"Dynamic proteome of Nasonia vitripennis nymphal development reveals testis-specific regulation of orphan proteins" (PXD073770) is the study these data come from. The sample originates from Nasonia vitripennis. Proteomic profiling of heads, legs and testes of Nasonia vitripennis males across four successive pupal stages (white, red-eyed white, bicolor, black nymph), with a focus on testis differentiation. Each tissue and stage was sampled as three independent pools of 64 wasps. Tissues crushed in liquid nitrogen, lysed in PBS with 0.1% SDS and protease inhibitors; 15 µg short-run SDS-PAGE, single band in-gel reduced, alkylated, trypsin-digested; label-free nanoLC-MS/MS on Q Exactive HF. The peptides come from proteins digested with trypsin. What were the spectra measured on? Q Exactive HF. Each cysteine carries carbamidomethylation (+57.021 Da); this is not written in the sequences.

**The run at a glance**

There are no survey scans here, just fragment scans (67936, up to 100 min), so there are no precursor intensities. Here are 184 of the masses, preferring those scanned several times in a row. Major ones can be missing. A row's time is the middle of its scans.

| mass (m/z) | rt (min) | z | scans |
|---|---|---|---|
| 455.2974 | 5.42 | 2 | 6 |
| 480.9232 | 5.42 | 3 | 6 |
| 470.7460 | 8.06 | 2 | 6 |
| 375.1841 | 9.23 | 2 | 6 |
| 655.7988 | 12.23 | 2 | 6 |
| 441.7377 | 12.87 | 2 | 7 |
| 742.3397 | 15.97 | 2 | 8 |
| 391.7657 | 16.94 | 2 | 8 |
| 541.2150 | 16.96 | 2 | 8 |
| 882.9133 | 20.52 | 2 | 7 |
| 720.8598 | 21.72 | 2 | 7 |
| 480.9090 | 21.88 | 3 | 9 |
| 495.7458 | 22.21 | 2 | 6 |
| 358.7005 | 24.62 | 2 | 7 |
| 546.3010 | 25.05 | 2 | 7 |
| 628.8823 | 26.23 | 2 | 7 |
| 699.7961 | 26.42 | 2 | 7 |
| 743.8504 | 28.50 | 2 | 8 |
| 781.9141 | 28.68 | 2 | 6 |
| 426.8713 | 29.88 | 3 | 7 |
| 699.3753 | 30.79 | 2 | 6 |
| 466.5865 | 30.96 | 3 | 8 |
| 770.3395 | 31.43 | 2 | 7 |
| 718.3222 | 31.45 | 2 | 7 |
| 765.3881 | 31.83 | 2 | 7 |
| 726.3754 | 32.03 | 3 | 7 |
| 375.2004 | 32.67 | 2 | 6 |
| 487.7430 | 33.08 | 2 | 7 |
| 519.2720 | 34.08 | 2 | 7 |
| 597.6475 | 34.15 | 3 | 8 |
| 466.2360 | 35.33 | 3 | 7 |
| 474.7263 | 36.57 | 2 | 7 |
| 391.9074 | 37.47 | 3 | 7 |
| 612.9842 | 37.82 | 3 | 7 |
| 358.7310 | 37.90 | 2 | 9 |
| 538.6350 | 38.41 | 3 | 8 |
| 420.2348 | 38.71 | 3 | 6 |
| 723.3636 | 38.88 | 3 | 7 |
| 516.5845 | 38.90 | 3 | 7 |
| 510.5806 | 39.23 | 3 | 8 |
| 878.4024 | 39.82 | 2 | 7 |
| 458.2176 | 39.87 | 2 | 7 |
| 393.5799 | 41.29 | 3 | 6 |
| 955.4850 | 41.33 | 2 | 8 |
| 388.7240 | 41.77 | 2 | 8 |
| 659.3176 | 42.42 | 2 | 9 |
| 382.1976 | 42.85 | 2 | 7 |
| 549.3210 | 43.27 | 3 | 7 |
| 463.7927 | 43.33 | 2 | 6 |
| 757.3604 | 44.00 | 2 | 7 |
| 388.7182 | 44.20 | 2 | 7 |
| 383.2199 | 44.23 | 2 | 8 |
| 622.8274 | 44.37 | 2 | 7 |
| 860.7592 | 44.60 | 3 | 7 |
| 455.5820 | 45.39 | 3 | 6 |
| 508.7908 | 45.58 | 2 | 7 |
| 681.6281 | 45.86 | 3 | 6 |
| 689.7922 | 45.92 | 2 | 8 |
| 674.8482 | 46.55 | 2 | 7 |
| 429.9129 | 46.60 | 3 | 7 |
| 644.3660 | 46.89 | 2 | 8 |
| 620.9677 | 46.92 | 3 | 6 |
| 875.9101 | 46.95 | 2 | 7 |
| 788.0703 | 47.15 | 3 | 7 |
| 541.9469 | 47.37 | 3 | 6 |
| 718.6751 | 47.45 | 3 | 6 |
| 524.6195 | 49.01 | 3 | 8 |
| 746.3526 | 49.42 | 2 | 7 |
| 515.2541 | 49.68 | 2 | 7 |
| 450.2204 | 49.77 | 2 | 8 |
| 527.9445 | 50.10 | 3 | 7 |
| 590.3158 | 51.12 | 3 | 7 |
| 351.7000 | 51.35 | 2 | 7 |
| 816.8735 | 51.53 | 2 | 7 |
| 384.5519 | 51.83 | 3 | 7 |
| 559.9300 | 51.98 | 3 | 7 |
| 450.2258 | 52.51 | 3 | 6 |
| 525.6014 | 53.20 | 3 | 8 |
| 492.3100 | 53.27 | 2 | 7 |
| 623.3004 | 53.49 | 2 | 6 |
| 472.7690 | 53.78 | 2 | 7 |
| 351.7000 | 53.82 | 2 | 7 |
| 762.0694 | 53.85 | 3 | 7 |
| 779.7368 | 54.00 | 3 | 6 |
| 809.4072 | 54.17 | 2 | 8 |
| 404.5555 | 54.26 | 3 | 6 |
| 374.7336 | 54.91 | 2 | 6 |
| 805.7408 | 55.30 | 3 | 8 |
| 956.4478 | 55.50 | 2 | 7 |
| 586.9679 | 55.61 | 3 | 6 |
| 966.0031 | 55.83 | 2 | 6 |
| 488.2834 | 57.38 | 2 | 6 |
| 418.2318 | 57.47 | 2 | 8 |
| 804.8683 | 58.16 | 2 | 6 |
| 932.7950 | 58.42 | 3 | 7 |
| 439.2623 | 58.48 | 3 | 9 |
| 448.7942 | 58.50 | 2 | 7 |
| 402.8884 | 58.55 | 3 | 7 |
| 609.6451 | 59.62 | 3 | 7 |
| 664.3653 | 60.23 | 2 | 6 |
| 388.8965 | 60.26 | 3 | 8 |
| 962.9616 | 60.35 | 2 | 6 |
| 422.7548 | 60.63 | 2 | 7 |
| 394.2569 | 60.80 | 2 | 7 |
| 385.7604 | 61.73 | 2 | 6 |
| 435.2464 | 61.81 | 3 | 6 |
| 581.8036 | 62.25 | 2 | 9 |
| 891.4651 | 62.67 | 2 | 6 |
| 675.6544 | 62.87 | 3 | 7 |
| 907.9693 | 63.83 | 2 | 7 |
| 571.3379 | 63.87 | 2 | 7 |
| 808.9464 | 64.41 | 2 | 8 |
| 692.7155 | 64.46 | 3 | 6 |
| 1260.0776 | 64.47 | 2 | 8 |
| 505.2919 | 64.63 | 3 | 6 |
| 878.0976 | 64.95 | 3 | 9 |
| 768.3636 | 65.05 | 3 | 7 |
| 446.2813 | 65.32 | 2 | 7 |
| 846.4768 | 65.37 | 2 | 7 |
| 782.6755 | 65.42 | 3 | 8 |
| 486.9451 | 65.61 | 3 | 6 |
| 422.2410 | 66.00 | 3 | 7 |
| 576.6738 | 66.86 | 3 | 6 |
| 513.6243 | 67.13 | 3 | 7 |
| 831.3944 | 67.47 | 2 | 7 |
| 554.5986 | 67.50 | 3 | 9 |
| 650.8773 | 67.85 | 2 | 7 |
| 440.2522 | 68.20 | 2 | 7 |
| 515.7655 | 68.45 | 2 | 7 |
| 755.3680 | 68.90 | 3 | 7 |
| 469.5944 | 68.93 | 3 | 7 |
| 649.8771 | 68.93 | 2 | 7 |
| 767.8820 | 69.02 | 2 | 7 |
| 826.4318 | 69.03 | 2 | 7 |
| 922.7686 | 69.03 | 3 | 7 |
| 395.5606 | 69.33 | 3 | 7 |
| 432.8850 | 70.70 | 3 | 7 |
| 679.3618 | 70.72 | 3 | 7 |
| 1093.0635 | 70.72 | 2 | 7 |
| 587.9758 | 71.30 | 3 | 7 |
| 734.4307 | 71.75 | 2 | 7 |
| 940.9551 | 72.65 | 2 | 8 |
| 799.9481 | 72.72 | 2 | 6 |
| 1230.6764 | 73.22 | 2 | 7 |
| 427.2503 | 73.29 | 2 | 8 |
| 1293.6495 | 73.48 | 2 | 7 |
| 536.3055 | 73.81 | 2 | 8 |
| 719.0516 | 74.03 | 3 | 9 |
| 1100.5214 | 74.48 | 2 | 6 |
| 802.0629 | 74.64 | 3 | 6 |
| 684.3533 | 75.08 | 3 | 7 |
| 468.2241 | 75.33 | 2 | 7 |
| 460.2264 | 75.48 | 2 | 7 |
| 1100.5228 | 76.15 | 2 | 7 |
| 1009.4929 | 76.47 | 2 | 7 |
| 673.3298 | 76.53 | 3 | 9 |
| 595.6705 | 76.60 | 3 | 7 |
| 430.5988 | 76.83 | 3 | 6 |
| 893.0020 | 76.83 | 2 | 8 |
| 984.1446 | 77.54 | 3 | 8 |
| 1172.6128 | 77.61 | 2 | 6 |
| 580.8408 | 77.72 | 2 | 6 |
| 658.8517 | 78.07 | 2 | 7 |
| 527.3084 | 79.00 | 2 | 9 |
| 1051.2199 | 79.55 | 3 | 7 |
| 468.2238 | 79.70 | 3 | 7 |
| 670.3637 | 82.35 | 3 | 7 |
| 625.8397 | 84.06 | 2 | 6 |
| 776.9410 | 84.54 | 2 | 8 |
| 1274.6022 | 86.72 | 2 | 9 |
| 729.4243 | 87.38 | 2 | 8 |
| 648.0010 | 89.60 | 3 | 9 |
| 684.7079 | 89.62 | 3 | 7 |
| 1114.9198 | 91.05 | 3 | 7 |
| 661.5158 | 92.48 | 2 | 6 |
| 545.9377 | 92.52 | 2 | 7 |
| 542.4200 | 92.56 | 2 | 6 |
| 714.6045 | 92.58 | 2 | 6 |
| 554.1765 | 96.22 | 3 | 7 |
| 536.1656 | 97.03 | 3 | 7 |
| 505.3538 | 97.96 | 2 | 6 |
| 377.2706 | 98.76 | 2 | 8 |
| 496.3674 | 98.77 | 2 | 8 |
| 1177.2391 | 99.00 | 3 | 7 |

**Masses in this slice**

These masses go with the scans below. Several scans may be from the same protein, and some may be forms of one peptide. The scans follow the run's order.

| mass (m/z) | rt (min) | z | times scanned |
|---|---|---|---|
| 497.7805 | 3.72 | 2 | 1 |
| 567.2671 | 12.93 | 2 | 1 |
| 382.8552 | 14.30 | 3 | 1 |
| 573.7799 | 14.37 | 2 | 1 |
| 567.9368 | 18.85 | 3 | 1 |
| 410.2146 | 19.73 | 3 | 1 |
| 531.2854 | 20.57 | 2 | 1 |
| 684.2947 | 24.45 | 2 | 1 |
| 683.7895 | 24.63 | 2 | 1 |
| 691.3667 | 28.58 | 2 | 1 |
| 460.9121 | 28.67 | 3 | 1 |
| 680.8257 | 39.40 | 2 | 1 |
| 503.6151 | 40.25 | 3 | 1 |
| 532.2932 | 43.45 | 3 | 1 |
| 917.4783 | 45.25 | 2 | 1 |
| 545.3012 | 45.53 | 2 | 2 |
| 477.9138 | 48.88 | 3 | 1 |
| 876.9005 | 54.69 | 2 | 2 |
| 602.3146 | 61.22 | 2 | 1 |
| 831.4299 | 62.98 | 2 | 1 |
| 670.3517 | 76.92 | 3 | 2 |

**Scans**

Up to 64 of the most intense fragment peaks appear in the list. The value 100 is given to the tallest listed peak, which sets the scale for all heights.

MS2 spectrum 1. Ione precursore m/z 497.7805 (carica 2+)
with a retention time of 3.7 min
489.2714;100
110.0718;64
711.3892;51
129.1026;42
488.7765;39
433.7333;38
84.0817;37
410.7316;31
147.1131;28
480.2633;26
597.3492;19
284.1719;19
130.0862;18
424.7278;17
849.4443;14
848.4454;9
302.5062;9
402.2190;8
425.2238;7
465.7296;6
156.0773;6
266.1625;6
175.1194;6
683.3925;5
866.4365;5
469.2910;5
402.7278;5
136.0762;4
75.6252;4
Peptide call: RAQLQNHK (prob. 0.98)
Source protein: Nesprin-1 (A0A7M7IQN9)
What each peak is:
84.0817,K-NH3 immonium
110.0718,H immonium
129.1026,y1-H2O
130.0862,y1-NH3
147.1131,y1
266.1625,y2-H2O
284.1719,y2
424.7278,b7 2+
469.2910,b4
488.7765,precursor-H2O 2+
489.2714,precursor-NH3 2+
597.3492,b5
683.3925,a6
711.3892,b6
848.4454,b7

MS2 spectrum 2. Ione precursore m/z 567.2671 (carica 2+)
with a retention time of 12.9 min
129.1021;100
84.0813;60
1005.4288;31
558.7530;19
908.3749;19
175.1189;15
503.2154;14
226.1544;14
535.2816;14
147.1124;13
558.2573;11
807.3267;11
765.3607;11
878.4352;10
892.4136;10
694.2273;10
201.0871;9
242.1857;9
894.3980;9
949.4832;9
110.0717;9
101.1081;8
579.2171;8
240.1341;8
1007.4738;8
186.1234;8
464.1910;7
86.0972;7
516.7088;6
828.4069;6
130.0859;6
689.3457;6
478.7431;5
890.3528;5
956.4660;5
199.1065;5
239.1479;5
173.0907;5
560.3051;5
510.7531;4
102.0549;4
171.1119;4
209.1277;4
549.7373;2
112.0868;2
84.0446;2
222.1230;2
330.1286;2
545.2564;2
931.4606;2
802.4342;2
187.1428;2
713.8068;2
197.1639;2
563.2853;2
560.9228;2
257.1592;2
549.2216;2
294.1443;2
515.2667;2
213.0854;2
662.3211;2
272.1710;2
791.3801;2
Peptide call: KPTIDDCER (prob. 0.99)
Source protein: Nesprin-1 (A0A7M7IQN9)
What each peak is:
84.0446,E-H2O immonium
84.0813,K-NH3 immonium
86.0972,L/I immonium
101.1081,a1
102.0549,E immonium
112.0868,R-NH3 immonium
175.1189,y1
209.1277,b2-NH3
226.1544,b2
464.1910,y3
503.2154,y8 2+
558.2573,precursor-H2O 2+
558.7530,precursor-NH3 2+
579.2171,y4
807.3267,y6
908.3749,y7
1005.4288,y8

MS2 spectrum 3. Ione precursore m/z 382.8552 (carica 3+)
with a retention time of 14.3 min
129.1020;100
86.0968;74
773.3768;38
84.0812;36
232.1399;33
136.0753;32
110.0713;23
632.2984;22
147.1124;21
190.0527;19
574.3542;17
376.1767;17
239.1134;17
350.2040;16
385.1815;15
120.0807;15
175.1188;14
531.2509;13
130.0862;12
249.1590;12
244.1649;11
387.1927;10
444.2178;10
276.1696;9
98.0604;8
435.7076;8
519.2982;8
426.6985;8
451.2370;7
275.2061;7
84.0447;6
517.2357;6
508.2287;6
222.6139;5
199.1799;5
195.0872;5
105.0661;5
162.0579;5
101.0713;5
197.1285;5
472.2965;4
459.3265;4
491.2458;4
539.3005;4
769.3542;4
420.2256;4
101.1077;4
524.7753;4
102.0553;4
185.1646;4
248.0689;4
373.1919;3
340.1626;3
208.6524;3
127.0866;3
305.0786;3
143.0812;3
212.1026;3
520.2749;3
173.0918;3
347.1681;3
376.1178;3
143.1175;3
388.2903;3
Peptide call: LYTHTSPDGR (prob. 0.99)
Source protein: Nesprin-1 (A0A7M7IQN9)
What each peak is:
86.0968,L/I immonium
110.0713,H immonium
136.0753,Y immonium
175.1188,y1
222.6139,y4 2+
232.1399,y2
239.1134,internal TH
249.1590,a2
340.1626,internal THT
347.1681,y3
350.2040,a3
376.1767,y7-H2O 2+
385.1815,y7 2+
426.6985,y8-H2O 2+
435.7076,y8 2+
444.2178,y4
508.2287,y9-H2O 2+
517.2357,y9 2+
531.2509,y5
632.2984,y6
769.3542,y7

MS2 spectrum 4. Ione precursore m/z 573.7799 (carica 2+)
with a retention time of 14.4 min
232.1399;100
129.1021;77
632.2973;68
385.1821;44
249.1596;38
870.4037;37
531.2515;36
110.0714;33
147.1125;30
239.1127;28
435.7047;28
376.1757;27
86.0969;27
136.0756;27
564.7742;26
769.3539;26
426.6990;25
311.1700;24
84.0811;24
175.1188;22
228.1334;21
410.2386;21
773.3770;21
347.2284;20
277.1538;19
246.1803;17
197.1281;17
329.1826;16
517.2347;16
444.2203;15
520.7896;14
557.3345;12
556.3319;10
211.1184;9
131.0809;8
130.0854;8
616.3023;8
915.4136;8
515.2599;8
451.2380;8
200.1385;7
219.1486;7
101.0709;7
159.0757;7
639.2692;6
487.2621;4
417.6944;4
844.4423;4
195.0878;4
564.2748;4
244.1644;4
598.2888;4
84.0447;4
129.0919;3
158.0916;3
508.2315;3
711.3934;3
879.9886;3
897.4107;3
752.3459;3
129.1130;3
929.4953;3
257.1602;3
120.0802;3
The same neutral mass as scan 3, in a different charge state and at about the same time. Shared peaks include that scan's y2, y4, y5, y6, y7, y7 2+, y8 2+ and y9 2+.
Peptide call: LYTHTSPDGR (prob. 0.99)
Source protein: Nesprin-1 (A0A7M7IQN9)
What each peak is:
86.0969,L/I immonium
110.0714,H immonium
129.1130,R immonium
136.0756,Y immonium
158.0916,y1-NH3
175.1188,y1
211.1184,internal TH-CO
232.1399,y2
239.1127,internal TH
249.1596,a2
277.1538,b2
376.1757,y7-H2O 2+
385.1821,y7 2+
426.6990,y8-H2O 2+
435.7047,y8 2+
444.2203,y4
487.2621,a4
508.2315,y9-H2O 2+
515.2599,b4
517.2347,y9 2+
531.2515,y5
564.7742,precursor-H2O 2+
598.2888,b5-H2O
616.3023,b5
632.2973,y6
769.3539,y7
870.4037,y8
897.4107,b8-H2O
915.4136,b8

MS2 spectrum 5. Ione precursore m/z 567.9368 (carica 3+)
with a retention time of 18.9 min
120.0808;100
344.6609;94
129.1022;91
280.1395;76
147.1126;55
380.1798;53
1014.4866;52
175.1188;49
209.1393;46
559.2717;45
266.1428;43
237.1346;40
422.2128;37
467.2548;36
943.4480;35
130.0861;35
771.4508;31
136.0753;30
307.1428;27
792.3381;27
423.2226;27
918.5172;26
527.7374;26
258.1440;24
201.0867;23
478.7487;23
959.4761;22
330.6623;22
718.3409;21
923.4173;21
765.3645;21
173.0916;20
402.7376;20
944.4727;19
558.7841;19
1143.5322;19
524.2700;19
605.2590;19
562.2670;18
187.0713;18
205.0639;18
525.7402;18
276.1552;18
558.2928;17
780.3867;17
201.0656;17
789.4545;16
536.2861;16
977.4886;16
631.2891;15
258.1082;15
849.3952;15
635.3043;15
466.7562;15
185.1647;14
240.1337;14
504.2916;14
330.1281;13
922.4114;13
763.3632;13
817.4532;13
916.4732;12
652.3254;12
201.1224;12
Peptide call: HVANHEAYQQTFEK (prob. 0.99)
Source protein: Nesprin-1 (A0A7M7IQN9)
What each peak is:
120.0808,F immonium
129.1022,y1-H2O
130.0861,y1-NH3
136.0753,Y immonium
147.1126,y1
173.0916,internal EA-CO
201.0867,internal EA
209.1393,a2
237.1346,b2
258.1440,y2-H2O
276.1552,y2
280.1395,b5 2+
344.6609,b6 2+
380.1798,b7 2+
422.2128,b4
423.2226,y3
524.2700,y4
525.7402,b9 2+
559.2717,b5
631.2891,b11-H2O 2+
635.3043,y5-NH3
652.3254,y5
763.3632,y6-NH3
780.3867,y6
922.4114,b8
943.4480,y7
1014.4866,y8
1143.5322,y9

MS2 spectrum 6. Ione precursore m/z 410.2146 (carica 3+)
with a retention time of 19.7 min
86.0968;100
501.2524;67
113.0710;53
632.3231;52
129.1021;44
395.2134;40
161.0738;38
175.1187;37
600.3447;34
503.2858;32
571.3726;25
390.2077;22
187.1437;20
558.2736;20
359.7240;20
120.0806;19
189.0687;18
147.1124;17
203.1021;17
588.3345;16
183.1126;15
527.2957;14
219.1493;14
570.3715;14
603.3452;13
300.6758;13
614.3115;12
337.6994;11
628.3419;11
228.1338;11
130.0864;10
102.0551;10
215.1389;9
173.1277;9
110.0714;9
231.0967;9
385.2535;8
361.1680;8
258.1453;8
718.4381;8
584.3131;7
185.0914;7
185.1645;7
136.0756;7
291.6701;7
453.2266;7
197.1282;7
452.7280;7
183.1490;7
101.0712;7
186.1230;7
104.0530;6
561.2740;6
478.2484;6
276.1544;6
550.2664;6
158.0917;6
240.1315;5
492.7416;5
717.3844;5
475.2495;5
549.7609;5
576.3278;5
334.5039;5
Peptide call: INPDDRETIR (prob. 0.99)
Source protein: Nesprin-1 (A0A7M7IQN9)
What each peak is:
86.0968,L/I immonium
102.0551,E immonium
158.0917,y1-NH3
175.1187,y1
186.1230,y3-H2O 2+
228.1338,b2
334.5039,y8 3+
337.6994,y5 2+
395.2134,y6 2+
452.7280,y7 2+
453.2266,y7 2+ isotope
492.7416,y8-NH3 2+
501.2524,y8 2+
549.7609,y9-NH3 2+
550.2664,y9-NH3 2+ isotope
558.2736,y9 2+

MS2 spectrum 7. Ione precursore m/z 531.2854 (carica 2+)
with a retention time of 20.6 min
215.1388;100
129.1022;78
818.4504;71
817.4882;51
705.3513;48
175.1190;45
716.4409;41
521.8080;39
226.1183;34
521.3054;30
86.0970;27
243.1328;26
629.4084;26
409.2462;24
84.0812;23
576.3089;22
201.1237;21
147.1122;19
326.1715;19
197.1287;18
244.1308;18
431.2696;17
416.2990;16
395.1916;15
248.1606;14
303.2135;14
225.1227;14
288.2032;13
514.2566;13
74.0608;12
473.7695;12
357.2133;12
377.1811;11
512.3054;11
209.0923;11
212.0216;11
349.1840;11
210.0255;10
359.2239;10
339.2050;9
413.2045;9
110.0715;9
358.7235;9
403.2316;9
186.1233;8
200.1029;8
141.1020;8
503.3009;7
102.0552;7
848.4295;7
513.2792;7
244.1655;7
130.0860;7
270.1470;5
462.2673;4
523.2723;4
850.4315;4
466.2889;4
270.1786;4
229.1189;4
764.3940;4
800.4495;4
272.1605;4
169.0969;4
Peptide call: DKLENLSSR (prob. 0.99)
Source protein: Nesprin-1 (A0A7M7IQN9)
What each peak is:
84.0812,K-NH3 immonium
86.0970,L/I immonium
102.0552,E immonium
175.1190,y1
226.1183,b2-H2O
244.1308,b2
339.2050,b3-H2O
349.1840,y3
357.2133,b3
462.2673,y4
473.7695,y8 2+
576.3089,y5
705.3513,y6
Looks chimeric with: ELTSVVQKR (2+), giving b2 243.1328, y2 303.2135, y3 431.2696, y5 629.4084, y6 716.4409, y7 817.4882

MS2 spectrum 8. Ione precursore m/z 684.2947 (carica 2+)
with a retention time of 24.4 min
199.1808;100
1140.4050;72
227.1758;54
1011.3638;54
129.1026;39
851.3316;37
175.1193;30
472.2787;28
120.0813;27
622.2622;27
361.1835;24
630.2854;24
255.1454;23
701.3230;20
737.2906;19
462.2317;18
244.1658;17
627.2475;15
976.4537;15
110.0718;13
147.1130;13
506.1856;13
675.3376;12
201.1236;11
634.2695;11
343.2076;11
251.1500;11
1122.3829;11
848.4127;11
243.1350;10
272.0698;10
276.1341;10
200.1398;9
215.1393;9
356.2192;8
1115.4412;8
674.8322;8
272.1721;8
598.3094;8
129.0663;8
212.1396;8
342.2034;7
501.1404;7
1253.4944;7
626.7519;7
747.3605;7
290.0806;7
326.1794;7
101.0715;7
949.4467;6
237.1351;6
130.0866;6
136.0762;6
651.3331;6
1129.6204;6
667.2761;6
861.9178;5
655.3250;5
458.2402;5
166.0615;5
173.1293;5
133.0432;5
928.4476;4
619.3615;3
Peptide call: LLECNDCTGER as its M+1 isotope (prob. 0.99)
Source protein: Nesprin-1 (A0A7M7IQN9)
What each peak is:
133.0432,C(cam) immonium
175.1193,y1
199.1808,a2
215.1393,internal LE-CO
227.1758,b2
243.1350,internal LE
272.0698,internal EC-H2O
290.0806,internal EC
356.2192,b3
361.1835,y3
462.2317,y4
506.1856,y8 2+
622.2622,y5
627.2475,y10 2+
737.2906,y6
851.3316,y7
1011.3638,y8
1140.4050,y9
1253.4944,y10

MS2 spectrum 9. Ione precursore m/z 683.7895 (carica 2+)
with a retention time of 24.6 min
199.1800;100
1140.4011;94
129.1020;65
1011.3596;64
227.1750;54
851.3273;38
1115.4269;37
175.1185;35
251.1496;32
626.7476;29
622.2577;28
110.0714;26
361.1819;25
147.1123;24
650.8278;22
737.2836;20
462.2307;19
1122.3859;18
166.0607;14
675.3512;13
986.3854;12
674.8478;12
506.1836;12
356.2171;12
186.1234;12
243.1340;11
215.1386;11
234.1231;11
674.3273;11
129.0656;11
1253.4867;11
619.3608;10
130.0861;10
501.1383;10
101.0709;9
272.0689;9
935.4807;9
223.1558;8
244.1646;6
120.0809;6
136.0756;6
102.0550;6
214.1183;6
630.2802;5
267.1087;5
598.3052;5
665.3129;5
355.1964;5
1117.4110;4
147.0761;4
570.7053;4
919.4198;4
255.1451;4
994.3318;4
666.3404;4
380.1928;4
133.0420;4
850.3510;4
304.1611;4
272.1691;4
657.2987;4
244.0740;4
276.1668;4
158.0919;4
Peptide call: LLECNDCTGER (prob. 0.99)
Source protein: Nesprin-1 (A0A7M7IQN9)
What each peak is:
102.0550,E immonium
133.0420,C(cam) immonium
158.0919,y1-NH3
175.1185,y1
199.1800,a2
215.1386,internal LE-CO
227.1750,b2
243.1340,internal LE
304.1611,y2
356.2171,b3
361.1819,y3
462.2307,y4
506.1836,y8 2+
570.7053,y9 2+
622.2577,y5
737.2836,y6
851.3273,y7
994.3318,y8-NH3
1011.3596,y8
1122.3859,y9-H2O
1140.4011,y9
1253.4867,y10

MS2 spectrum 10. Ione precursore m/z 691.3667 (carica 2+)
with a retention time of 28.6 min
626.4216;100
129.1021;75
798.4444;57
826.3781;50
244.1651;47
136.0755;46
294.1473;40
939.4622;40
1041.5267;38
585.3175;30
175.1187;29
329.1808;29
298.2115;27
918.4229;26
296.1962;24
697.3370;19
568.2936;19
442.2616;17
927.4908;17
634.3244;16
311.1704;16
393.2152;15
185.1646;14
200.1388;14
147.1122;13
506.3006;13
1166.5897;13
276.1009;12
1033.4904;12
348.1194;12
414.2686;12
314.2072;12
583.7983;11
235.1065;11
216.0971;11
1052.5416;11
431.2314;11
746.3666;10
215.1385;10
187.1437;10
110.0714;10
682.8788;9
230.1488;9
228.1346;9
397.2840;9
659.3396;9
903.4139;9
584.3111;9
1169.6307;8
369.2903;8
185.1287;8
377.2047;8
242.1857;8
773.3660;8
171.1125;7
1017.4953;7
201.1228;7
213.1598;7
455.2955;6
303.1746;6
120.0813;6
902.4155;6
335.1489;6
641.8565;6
Peptide call: ITNLIEEHQQR as its M+1 isotope (prob. 0.99)
Source protein: Nesprin-1 (A0A7M7IQN9)
What each peak is:
110.0714,H immonium
175.1187,y1
187.1437,a2
215.1385,b2
303.1746,y2
311.1704,b3-H2O
329.1808,b3
414.2686,a4
431.2314,y3
442.2616,b4
568.2936,y4
583.7983,y9 2+
634.3244,y10 2+
697.3370,y5
826.3781,y6
939.4622,y7
1052.5416,y8
1166.5897,y9

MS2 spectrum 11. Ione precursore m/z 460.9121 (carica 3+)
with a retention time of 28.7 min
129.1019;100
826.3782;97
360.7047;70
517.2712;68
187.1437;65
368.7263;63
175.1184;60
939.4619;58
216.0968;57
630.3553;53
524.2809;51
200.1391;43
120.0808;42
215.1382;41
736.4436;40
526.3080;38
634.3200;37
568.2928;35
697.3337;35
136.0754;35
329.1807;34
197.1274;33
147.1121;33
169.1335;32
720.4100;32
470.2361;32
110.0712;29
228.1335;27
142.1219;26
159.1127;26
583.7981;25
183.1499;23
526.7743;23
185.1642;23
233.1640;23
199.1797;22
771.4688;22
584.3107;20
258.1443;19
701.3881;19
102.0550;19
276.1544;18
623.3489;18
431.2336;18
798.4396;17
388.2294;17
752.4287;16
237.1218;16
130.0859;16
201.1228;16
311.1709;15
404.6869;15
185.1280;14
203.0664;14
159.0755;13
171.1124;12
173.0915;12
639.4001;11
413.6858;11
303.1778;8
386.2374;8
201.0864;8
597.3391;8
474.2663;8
Peptide call: ITNLIEEHQQR (prob. 0.99)
Source protein: Nesprin-1 (A0A7M7IQN9)
What each peak is:
102.0550,E immonium
110.0712,H immonium
175.1184,y1
187.1437,a2
197.1274,b2-H2O
215.1382,b2
303.1778,y2
311.1709,b3-H2O
329.1807,b3
404.6869,y6-H2O 2+
431.2336,y3
470.2361,y7 2+
526.7743,y8 2+
568.2928,y4
583.7981,y9 2+
634.3200,y10 2+
697.3337,y5
826.3782,y6
939.4619,y7

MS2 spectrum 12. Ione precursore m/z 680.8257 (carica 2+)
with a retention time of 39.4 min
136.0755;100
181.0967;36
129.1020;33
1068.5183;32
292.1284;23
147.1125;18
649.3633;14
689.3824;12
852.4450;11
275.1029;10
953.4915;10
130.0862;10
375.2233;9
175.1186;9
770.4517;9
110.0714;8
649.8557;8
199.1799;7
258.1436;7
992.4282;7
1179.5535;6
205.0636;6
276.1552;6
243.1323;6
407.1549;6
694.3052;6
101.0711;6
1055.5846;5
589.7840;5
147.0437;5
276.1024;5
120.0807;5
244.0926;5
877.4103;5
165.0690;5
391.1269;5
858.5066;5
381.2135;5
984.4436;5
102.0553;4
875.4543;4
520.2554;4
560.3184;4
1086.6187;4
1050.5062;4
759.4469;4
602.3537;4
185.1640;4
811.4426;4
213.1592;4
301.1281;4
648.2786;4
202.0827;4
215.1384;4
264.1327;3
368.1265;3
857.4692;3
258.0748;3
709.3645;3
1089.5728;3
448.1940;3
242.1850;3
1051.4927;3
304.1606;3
Peptide call: YQDTYSNIVEK as its M+1 isotope (prob. 0.99)
Source protein: Nesprin-1 (A0A7M7IQN9)
What each peak is:
101.0711,Q immonium
102.0553,E immonium
129.1020,y1-H2O
130.0862,y1-NH3
136.0755,Y immonium
147.1125,y1
185.1640,internal IV-CO
202.0827,internal SN
213.1592,internal IV
244.0926,internal QD
258.1436,y2-H2O
264.1327,a2
275.1029,b2-NH3
276.1552,y2
292.1284,b2
375.2233,y3
407.1549,b3
589.7840,y10-H2O 2+
602.3537,y5
689.3824,y6
852.4450,y7
953.4915,y8
1050.5062,y9-H2O
1051.4927,y9-NH3
1068.5183,y9
1179.5535,y10-NH3

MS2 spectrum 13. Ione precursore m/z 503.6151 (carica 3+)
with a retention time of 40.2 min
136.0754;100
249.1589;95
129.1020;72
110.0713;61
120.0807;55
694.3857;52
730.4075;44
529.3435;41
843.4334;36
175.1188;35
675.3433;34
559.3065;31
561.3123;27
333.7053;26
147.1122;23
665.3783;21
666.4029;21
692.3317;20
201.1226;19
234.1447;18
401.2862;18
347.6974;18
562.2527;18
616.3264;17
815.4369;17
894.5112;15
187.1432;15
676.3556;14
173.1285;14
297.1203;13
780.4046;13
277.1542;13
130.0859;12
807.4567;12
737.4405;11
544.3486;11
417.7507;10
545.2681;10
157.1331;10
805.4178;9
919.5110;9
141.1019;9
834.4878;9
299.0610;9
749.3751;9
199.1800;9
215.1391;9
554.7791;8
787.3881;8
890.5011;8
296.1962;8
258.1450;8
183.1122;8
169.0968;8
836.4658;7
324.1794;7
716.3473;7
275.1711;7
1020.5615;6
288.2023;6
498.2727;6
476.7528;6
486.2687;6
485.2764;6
Peptide call: FREELPAHQLLR (prob. 0.99)
Source protein: Nesprin-1 (A0A7M7IQN9)
What each peak is:
110.0713,H immonium
120.0807,F immonium
175.1188,y1
288.2023,y2
333.7053,y5 2+
401.2862,y3
417.7507,y7 2+
529.3435,y4
554.7791,b9 2+
666.4029,y5
675.3433,b5
737.4405,y6
815.4369,a7
834.4878,y7
843.4334,b7

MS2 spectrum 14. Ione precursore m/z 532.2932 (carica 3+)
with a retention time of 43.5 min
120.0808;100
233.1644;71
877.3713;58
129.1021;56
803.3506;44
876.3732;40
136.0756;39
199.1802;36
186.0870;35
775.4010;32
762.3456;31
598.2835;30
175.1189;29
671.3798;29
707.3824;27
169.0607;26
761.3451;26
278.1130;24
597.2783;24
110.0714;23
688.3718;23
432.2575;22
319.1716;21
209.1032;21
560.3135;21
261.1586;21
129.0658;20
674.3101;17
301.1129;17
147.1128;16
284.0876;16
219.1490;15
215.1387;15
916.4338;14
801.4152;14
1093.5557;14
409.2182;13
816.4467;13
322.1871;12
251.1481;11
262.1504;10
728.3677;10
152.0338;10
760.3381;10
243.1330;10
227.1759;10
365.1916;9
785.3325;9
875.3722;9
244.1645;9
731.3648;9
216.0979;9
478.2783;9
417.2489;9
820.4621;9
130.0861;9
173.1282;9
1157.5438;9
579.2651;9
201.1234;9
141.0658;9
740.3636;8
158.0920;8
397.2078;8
Peptide call: IHNLTQISQQLGSR (prob. 0.99)
Source protein: Nesprin-1 (A0A7M7IQN9)
What each peak is:
110.0714,H immonium
158.0920,y1-NH3
175.1189,y1
251.1481,b2
262.1504,y2
319.1716,y3
365.1916,b3
432.2575,y4
478.2783,b4
560.3135,y5
688.3718,y6
707.3824,b6
775.4010,y7
820.4621,b7
Looks chimeric with: GQDYGMFSR (2+), giving b2 186.0870, b3 301.1129, y3 409.2182, y5 597.2783, y6 760.3381, y7 875.3722

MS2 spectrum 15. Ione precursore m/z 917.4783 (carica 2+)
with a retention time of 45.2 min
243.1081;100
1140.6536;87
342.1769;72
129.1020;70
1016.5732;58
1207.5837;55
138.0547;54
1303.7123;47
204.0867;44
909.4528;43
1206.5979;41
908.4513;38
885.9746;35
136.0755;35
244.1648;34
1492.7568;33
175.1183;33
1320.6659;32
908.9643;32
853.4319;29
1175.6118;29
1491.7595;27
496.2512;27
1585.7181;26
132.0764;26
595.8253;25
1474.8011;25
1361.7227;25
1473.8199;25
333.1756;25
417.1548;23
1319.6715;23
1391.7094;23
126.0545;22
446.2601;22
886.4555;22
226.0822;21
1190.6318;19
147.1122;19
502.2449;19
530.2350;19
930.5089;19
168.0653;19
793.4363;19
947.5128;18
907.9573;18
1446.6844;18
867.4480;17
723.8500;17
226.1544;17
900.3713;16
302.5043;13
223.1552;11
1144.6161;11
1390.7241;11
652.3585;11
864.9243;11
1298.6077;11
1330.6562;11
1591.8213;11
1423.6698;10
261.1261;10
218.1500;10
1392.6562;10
Peptide call: NQVTALGSDGSTVATVNAK as its M+1 isotope (prob. 0.35); or TKENPKFESVIDLGEK (prob. 0.20)
The fragments do not clearly separate these candidates.
Source protein: Dihydrolipoyl dehydrogenase (A0A7M7G3F1), if the peptide is right
What each peak is under the best match:
129.1020,y1-H2O
147.1122,y1
218.1500,y2
226.0822,b2-NH3
243.1081,b2
342.1769,b3
496.2512,b5-H2O
907.9573,precursor-H2O 2+
908.4513,precursor-NH3 2+
947.5128,y10
1206.5979,y13
1319.6715,y14
1320.6659,y14 isotope
1390.7241,y15
1491.7595,y16
1492.7568,y16 isotope
Looks chimeric with: ACQGIYPLHDVYIRK (2+), giving b4 417.1548, b5 530.2350, y7 930.5089, y9 1140.6536, y10 1303.7123, y12 1473.8199

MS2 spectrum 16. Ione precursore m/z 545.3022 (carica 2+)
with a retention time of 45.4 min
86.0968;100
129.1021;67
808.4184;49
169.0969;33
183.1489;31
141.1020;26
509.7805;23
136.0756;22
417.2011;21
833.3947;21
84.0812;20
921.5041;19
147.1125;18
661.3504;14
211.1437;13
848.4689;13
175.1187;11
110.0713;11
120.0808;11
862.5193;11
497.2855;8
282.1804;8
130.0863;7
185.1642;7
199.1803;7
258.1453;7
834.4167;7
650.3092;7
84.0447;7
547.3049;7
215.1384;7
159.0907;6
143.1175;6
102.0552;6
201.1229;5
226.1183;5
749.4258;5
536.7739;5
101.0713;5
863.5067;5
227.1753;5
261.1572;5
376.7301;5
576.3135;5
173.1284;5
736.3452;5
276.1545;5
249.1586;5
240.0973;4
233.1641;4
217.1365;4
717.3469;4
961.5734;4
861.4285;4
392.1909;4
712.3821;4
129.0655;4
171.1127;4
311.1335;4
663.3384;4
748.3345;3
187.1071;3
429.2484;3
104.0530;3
Peptide call: APIFNSAIEK (prob. 0.99)
Source protein: Nesprin-1 (A0A7M7IQN9)
What each peak is:
84.0447,E-H2O immonium
84.0812,K-NH3 immonium
86.0968,L/I immonium
102.0552,E immonium
120.0808,F immonium
129.1021,y1-H2O
130.0863,y1-NH3
141.1020,a2
147.1125,y1
169.0969,b2
183.1489,internal PI-CO
211.1437,internal PI
233.1641,internal IF-CO
258.1453,y2-H2O
261.1572,internal IF
276.1545,y2
282.1804,b3
429.2484,b4
509.7805,y9 2+
547.3049,y5
661.3504,y6
808.4184,y7
921.5041,y8

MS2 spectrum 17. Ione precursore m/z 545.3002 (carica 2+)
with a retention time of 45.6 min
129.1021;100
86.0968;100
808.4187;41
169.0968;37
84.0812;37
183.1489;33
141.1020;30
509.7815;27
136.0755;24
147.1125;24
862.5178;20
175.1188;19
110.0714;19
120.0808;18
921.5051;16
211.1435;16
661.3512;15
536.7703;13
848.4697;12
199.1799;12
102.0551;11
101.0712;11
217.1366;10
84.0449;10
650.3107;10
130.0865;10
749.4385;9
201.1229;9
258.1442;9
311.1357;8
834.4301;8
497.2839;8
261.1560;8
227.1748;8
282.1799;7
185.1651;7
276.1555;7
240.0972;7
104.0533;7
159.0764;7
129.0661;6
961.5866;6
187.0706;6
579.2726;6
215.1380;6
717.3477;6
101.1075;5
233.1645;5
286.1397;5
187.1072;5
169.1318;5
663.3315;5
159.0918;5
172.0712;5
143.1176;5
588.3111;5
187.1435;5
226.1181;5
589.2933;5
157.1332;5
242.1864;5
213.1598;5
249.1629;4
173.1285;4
The same precursor as scan 16 and at about the same time. The peaks in common include scan 16's b2, b3, y1, y2, y6, y7, y8 and y9 2+.
Peptide call: APIFNSAIEK (prob. 0.99)
Source protein: Nesprin-1 (A0A7M7IQN9)
What each peak is:
84.0449,E-H2O immonium
84.0812,K-NH3 immonium
86.0968,L/I immonium
101.1075,K immonium
102.0551,E immonium
120.0808,F immonium
129.1021,y1-H2O
130.0865,y1-NH3
141.1020,a2
147.1125,y1
169.0968,b2
258.1442,y2-H2O
276.1555,y2
282.1799,b3
509.7815,y9 2+
661.3512,y6
808.4187,y7
921.5051,y8

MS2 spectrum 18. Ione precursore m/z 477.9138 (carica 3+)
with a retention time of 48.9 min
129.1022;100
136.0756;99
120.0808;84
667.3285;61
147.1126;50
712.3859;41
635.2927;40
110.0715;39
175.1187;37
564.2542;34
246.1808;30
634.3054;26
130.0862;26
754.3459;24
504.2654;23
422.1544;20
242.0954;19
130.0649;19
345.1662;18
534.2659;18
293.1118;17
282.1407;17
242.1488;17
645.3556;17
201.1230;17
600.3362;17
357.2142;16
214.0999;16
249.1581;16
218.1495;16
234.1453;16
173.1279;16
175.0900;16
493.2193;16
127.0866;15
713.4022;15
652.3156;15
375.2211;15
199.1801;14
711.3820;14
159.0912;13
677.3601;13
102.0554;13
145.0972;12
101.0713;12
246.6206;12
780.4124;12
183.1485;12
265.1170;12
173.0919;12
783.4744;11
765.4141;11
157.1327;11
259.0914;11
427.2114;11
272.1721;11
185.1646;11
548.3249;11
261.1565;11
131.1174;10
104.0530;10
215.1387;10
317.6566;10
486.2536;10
Peptide call: QPHFAAIYEEVK (prob. 0.99)
Source protein: Nesprin-1 (A0A7M7IQN9)
What each peak is:
101.0713,a1
102.0554,E immonium
110.0715,H immonium
120.0808,F immonium
129.1022,y1-H2O
130.0862,y1-NH3
136.0756,Y immonium
147.1126,y1
246.1808,y2
246.6206,b4-H2O 2+
259.0914,internal EE
265.1170,internal YE-CO
282.1407,b5-H2O 2+
293.1118,internal YE
317.6566,b6-H2O 2+
345.1662,b3-H2O
357.2142,y3-H2O
375.2211,y3
422.1544,internal YEE
427.2114,internal HFAA
486.2536,y4-H2O
493.2193,b4-NH3
504.2654,y4
564.2542,b5-NH3
634.3054,b6-H2O
635.2927,b6-NH3
652.3156,b6
667.3285,y5
780.4124,y6

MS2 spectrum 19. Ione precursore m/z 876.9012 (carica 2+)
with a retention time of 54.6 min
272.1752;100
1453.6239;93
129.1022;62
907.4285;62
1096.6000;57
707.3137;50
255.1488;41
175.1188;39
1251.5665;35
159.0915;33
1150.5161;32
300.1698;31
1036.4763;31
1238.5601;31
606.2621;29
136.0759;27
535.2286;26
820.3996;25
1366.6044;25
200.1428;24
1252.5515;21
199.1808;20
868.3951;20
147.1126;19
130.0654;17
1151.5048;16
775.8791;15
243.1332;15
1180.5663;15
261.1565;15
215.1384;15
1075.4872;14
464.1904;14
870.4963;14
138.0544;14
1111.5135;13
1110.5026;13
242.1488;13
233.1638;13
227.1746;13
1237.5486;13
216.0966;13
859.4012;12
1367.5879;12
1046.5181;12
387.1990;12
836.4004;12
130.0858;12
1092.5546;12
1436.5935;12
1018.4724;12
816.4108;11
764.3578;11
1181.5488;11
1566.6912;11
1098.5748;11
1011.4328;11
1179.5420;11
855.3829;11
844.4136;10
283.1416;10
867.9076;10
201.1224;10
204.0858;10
Peptide call: WLSDTNESLTAACER (prob. 0.90)
Source protein: Nesprin-1 (A0A7M7IQN9)
What each peak is:
159.0915,W immonium
175.1188,y1
201.1224,internal LS
215.1384,internal LT
216.0966,internal TN
272.1752,a2
300.1698,b2
387.1990,b3
464.1904,y3
535.2286,y4
606.2621,y5
707.3137,y6
820.3996,y7
868.3951,precursor-NH3 2+
907.4285,y8
1018.4724,y9-H2O
1036.4763,y9
1150.5161,y10
1251.5665,y11
1366.6044,y12
1436.5935,y13-NH3
1453.6239,y13
1566.6912,y14

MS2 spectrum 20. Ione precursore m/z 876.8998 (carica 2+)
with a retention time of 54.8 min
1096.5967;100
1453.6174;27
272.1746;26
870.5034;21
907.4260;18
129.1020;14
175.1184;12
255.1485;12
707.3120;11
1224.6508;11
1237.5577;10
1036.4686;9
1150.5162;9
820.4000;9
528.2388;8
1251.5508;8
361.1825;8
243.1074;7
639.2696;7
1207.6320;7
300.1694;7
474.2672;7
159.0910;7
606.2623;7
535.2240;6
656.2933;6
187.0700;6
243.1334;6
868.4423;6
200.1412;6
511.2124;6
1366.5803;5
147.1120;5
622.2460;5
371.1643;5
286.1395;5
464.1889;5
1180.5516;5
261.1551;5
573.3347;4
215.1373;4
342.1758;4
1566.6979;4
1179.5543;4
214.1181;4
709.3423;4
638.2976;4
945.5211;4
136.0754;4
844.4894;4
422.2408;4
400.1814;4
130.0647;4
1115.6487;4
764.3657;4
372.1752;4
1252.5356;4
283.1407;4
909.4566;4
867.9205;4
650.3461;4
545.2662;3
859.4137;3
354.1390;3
The same precursor as scan 19 and at about the same time. Shared peaks include scan 19's y7, y8, y9, y10, y11, y12, y13 and y14.
Peptide call: WLSDTNESLTAACER (prob. 0.99)
Source protein: Nesprin-1 (A0A7M7IQN9)
What each peak is:
159.0910,W immonium
175.1184,y1
272.1746,a2
300.1694,b2
464.1889,y3
535.2240,y4
606.2623,y5
707.3120,y6
820.4000,y7
907.4260,y8
1036.4686,y9
1150.5162,y10
1251.5508,y11
1366.5803,y12
1453.6174,y13
1566.6979,y14

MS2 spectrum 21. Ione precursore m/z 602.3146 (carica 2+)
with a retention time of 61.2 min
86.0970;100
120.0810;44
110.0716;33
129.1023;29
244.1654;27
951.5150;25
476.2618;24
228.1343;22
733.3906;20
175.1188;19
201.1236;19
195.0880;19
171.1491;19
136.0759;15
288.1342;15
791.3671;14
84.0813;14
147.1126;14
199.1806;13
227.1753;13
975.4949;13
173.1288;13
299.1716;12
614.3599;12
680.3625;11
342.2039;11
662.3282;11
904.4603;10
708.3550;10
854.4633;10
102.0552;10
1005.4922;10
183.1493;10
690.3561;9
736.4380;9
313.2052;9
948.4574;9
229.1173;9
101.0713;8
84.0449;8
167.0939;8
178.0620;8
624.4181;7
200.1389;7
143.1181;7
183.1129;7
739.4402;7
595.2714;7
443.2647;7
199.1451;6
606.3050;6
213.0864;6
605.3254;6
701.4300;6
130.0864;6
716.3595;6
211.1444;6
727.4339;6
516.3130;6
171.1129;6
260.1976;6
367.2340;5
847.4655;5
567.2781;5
Peptide call: LNALETWAER as its M+1 isotope (prob. 0.80)
What each peak is:
84.0449,E-H2O immonium
86.0970,L/I immonium
102.0552,E immonium
175.1188,y1
200.1389,a2
228.1343,b2
299.1716,b3
662.3282,y5
791.3671,y6
904.4603,y7
975.4949,y8
Looks chimeric with: LSKNPLTVPDDGPLLPK (3+), giving y1 147.1126, b2 201.1236, y2 244.1654, b4 443.2647, y7 739.4402, y8 854.4633, y9 951.5150

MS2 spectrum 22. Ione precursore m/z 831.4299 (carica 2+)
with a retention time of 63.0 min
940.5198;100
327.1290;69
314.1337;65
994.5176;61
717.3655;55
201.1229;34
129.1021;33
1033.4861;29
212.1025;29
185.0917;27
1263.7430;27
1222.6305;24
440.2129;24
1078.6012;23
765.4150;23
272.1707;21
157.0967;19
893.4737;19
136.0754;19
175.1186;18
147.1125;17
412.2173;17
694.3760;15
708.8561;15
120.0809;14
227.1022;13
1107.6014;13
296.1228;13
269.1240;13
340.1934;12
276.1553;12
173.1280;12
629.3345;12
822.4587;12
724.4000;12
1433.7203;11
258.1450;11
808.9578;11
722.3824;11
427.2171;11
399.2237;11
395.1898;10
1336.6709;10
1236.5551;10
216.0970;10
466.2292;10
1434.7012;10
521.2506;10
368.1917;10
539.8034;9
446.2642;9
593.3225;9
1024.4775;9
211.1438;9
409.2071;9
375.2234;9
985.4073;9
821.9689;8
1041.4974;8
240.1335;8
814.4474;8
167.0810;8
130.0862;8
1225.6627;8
Peptide call: EVPNDITQATFAVEK (prob. 0.90)
Source protein: Nesprin-1 (A0A7M7IQN9)
What each peak is:
120.0809,F immonium
129.1021,y1-H2O
130.0862,y1-NH3
147.1125,y1
201.1229,a2
258.1450,y2-H2O
276.1553,y2
327.1290,internal PND
375.2234,y3
412.2173,a4
440.2129,b4
446.2642,y4
593.3225,y5
694.3760,y6
708.8561,y13-NH3 2+
717.3655,y13 2+
765.4150,y7
893.4737,y8
994.5176,y9
1107.6014,y10
1222.6305,y11
1336.6709,y12
1433.7203,y13

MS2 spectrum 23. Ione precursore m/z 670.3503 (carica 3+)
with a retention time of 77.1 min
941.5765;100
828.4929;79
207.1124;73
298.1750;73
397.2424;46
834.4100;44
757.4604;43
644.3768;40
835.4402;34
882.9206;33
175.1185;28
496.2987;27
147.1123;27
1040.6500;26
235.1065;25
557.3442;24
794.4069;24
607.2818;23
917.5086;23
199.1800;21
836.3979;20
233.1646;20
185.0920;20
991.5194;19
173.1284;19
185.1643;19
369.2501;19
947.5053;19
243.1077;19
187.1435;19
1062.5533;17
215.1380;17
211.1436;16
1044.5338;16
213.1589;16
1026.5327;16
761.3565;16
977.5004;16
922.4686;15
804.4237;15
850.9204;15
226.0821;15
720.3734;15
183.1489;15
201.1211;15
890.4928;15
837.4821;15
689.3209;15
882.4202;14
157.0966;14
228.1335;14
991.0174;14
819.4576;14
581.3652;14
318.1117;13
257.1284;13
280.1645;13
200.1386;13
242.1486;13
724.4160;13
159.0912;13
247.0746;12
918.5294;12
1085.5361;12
Peptide call: GKLTAFIDESINLCNSVK (prob. 0.90)
Source protein: Nesprin-1 (A0A7M7IQN9)
What each peak is:
147.1123,y1
607.2818,y5
720.3734,y6
761.3565,y13-NH3 2+
834.4100,y7
882.4202,b16 2+
947.5053,y8
1044.5338,b10-H2O
1062.5533,b10

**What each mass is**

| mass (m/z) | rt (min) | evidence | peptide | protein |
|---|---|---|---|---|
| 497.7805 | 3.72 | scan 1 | RAQLQNHK | Nesprin-1 (A0A7M7IQN9) |
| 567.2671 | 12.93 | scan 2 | KPTIDDCER | Nesprin-1 (A0A7M7IQN9) |
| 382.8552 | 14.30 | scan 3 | LYTHTSPDGR | Nesprin-1 (A0A7M7IQN9) |
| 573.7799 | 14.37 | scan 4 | LYTHTSPDGR | Nesprin-1 (A0A7M7IQN9) |
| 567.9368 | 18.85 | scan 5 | HVANHEAYQQTFEK | Nesprin-1 (A0A7M7IQN9) |
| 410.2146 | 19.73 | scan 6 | INPDDRETIR | Nesprin-1 (A0A7M7IQN9) |
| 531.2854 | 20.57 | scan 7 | DKLENLSSR | Nesprin-1 (A0A7M7IQN9) |
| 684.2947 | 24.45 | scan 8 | LLECNDCTGER as its M+1 isotope | Nesprin-1 (A0A7M7IQN9) |
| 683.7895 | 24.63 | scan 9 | LLECNDCTGER | Nesprin-1 (A0A7M7IQN9) |
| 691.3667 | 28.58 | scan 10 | ITNLIEEHQQR as its M+1 isotope | Nesprin-1 (A0A7M7IQN9) |
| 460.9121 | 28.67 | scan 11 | ITNLIEEHQQR | Nesprin-1 (A0A7M7IQN9) |
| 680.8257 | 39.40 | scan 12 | YQDTYSNIVEK as its M+1 isotope | Nesprin-1 (A0A7M7IQN9) |
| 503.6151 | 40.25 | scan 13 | FREELPAHQLLR | Nesprin-1 (A0A7M7IQN9) |
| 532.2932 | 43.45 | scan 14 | IHNLTQISQQLGSR | Nesprin-1 (A0A7M7IQN9) |
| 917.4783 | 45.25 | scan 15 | NQVTALGSDGSTVATVNAK as its M+1 isotope (only a guess) | Dihydrolipoyl dehydrogenase (A0A7M7G3F1), if the peptide is right |
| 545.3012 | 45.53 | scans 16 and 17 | APIFNSAIEK | Nesprin-1 (A0A7M7IQN9) |
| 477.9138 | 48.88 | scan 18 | QPHFAAIYEEVK | Nesprin-1 (A0A7M7IQN9) |
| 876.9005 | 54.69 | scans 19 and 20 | WLSDTNESLTAACER | Nesprin-1 (A0A7M7IQN9) |
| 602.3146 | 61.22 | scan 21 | LNALETWAER as its M+1 isotope (uncertain) | - |
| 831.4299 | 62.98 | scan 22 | EVPNDITQATFAVEK | Nesprin-1 (A0A7M7IQN9) |
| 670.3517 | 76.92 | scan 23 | GKLTAFIDESINLCNSVK | Nesprin-1 (A0A7M7IQN9) |

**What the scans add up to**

- Scans 1, 2, 3, 4, 5, 6, 7, 8, 9, 10, 11, 12, 13, 14, 16, 17, 18, 19, 20, 22 and 23: 16 peptides of Nesprin-1 (A0A7M7IQN9). These scans cover residues 1826-1839, 2034-2045, 2112-2120, 2183-2191, 2233-2243, 2308-2340, 2391-2401, 2425-2439, 2453-2464, 2912-2921, 3050-3063, 3215-3224, 3331-3340, 3410-3417 and 3502-3512 of its 15739 residues.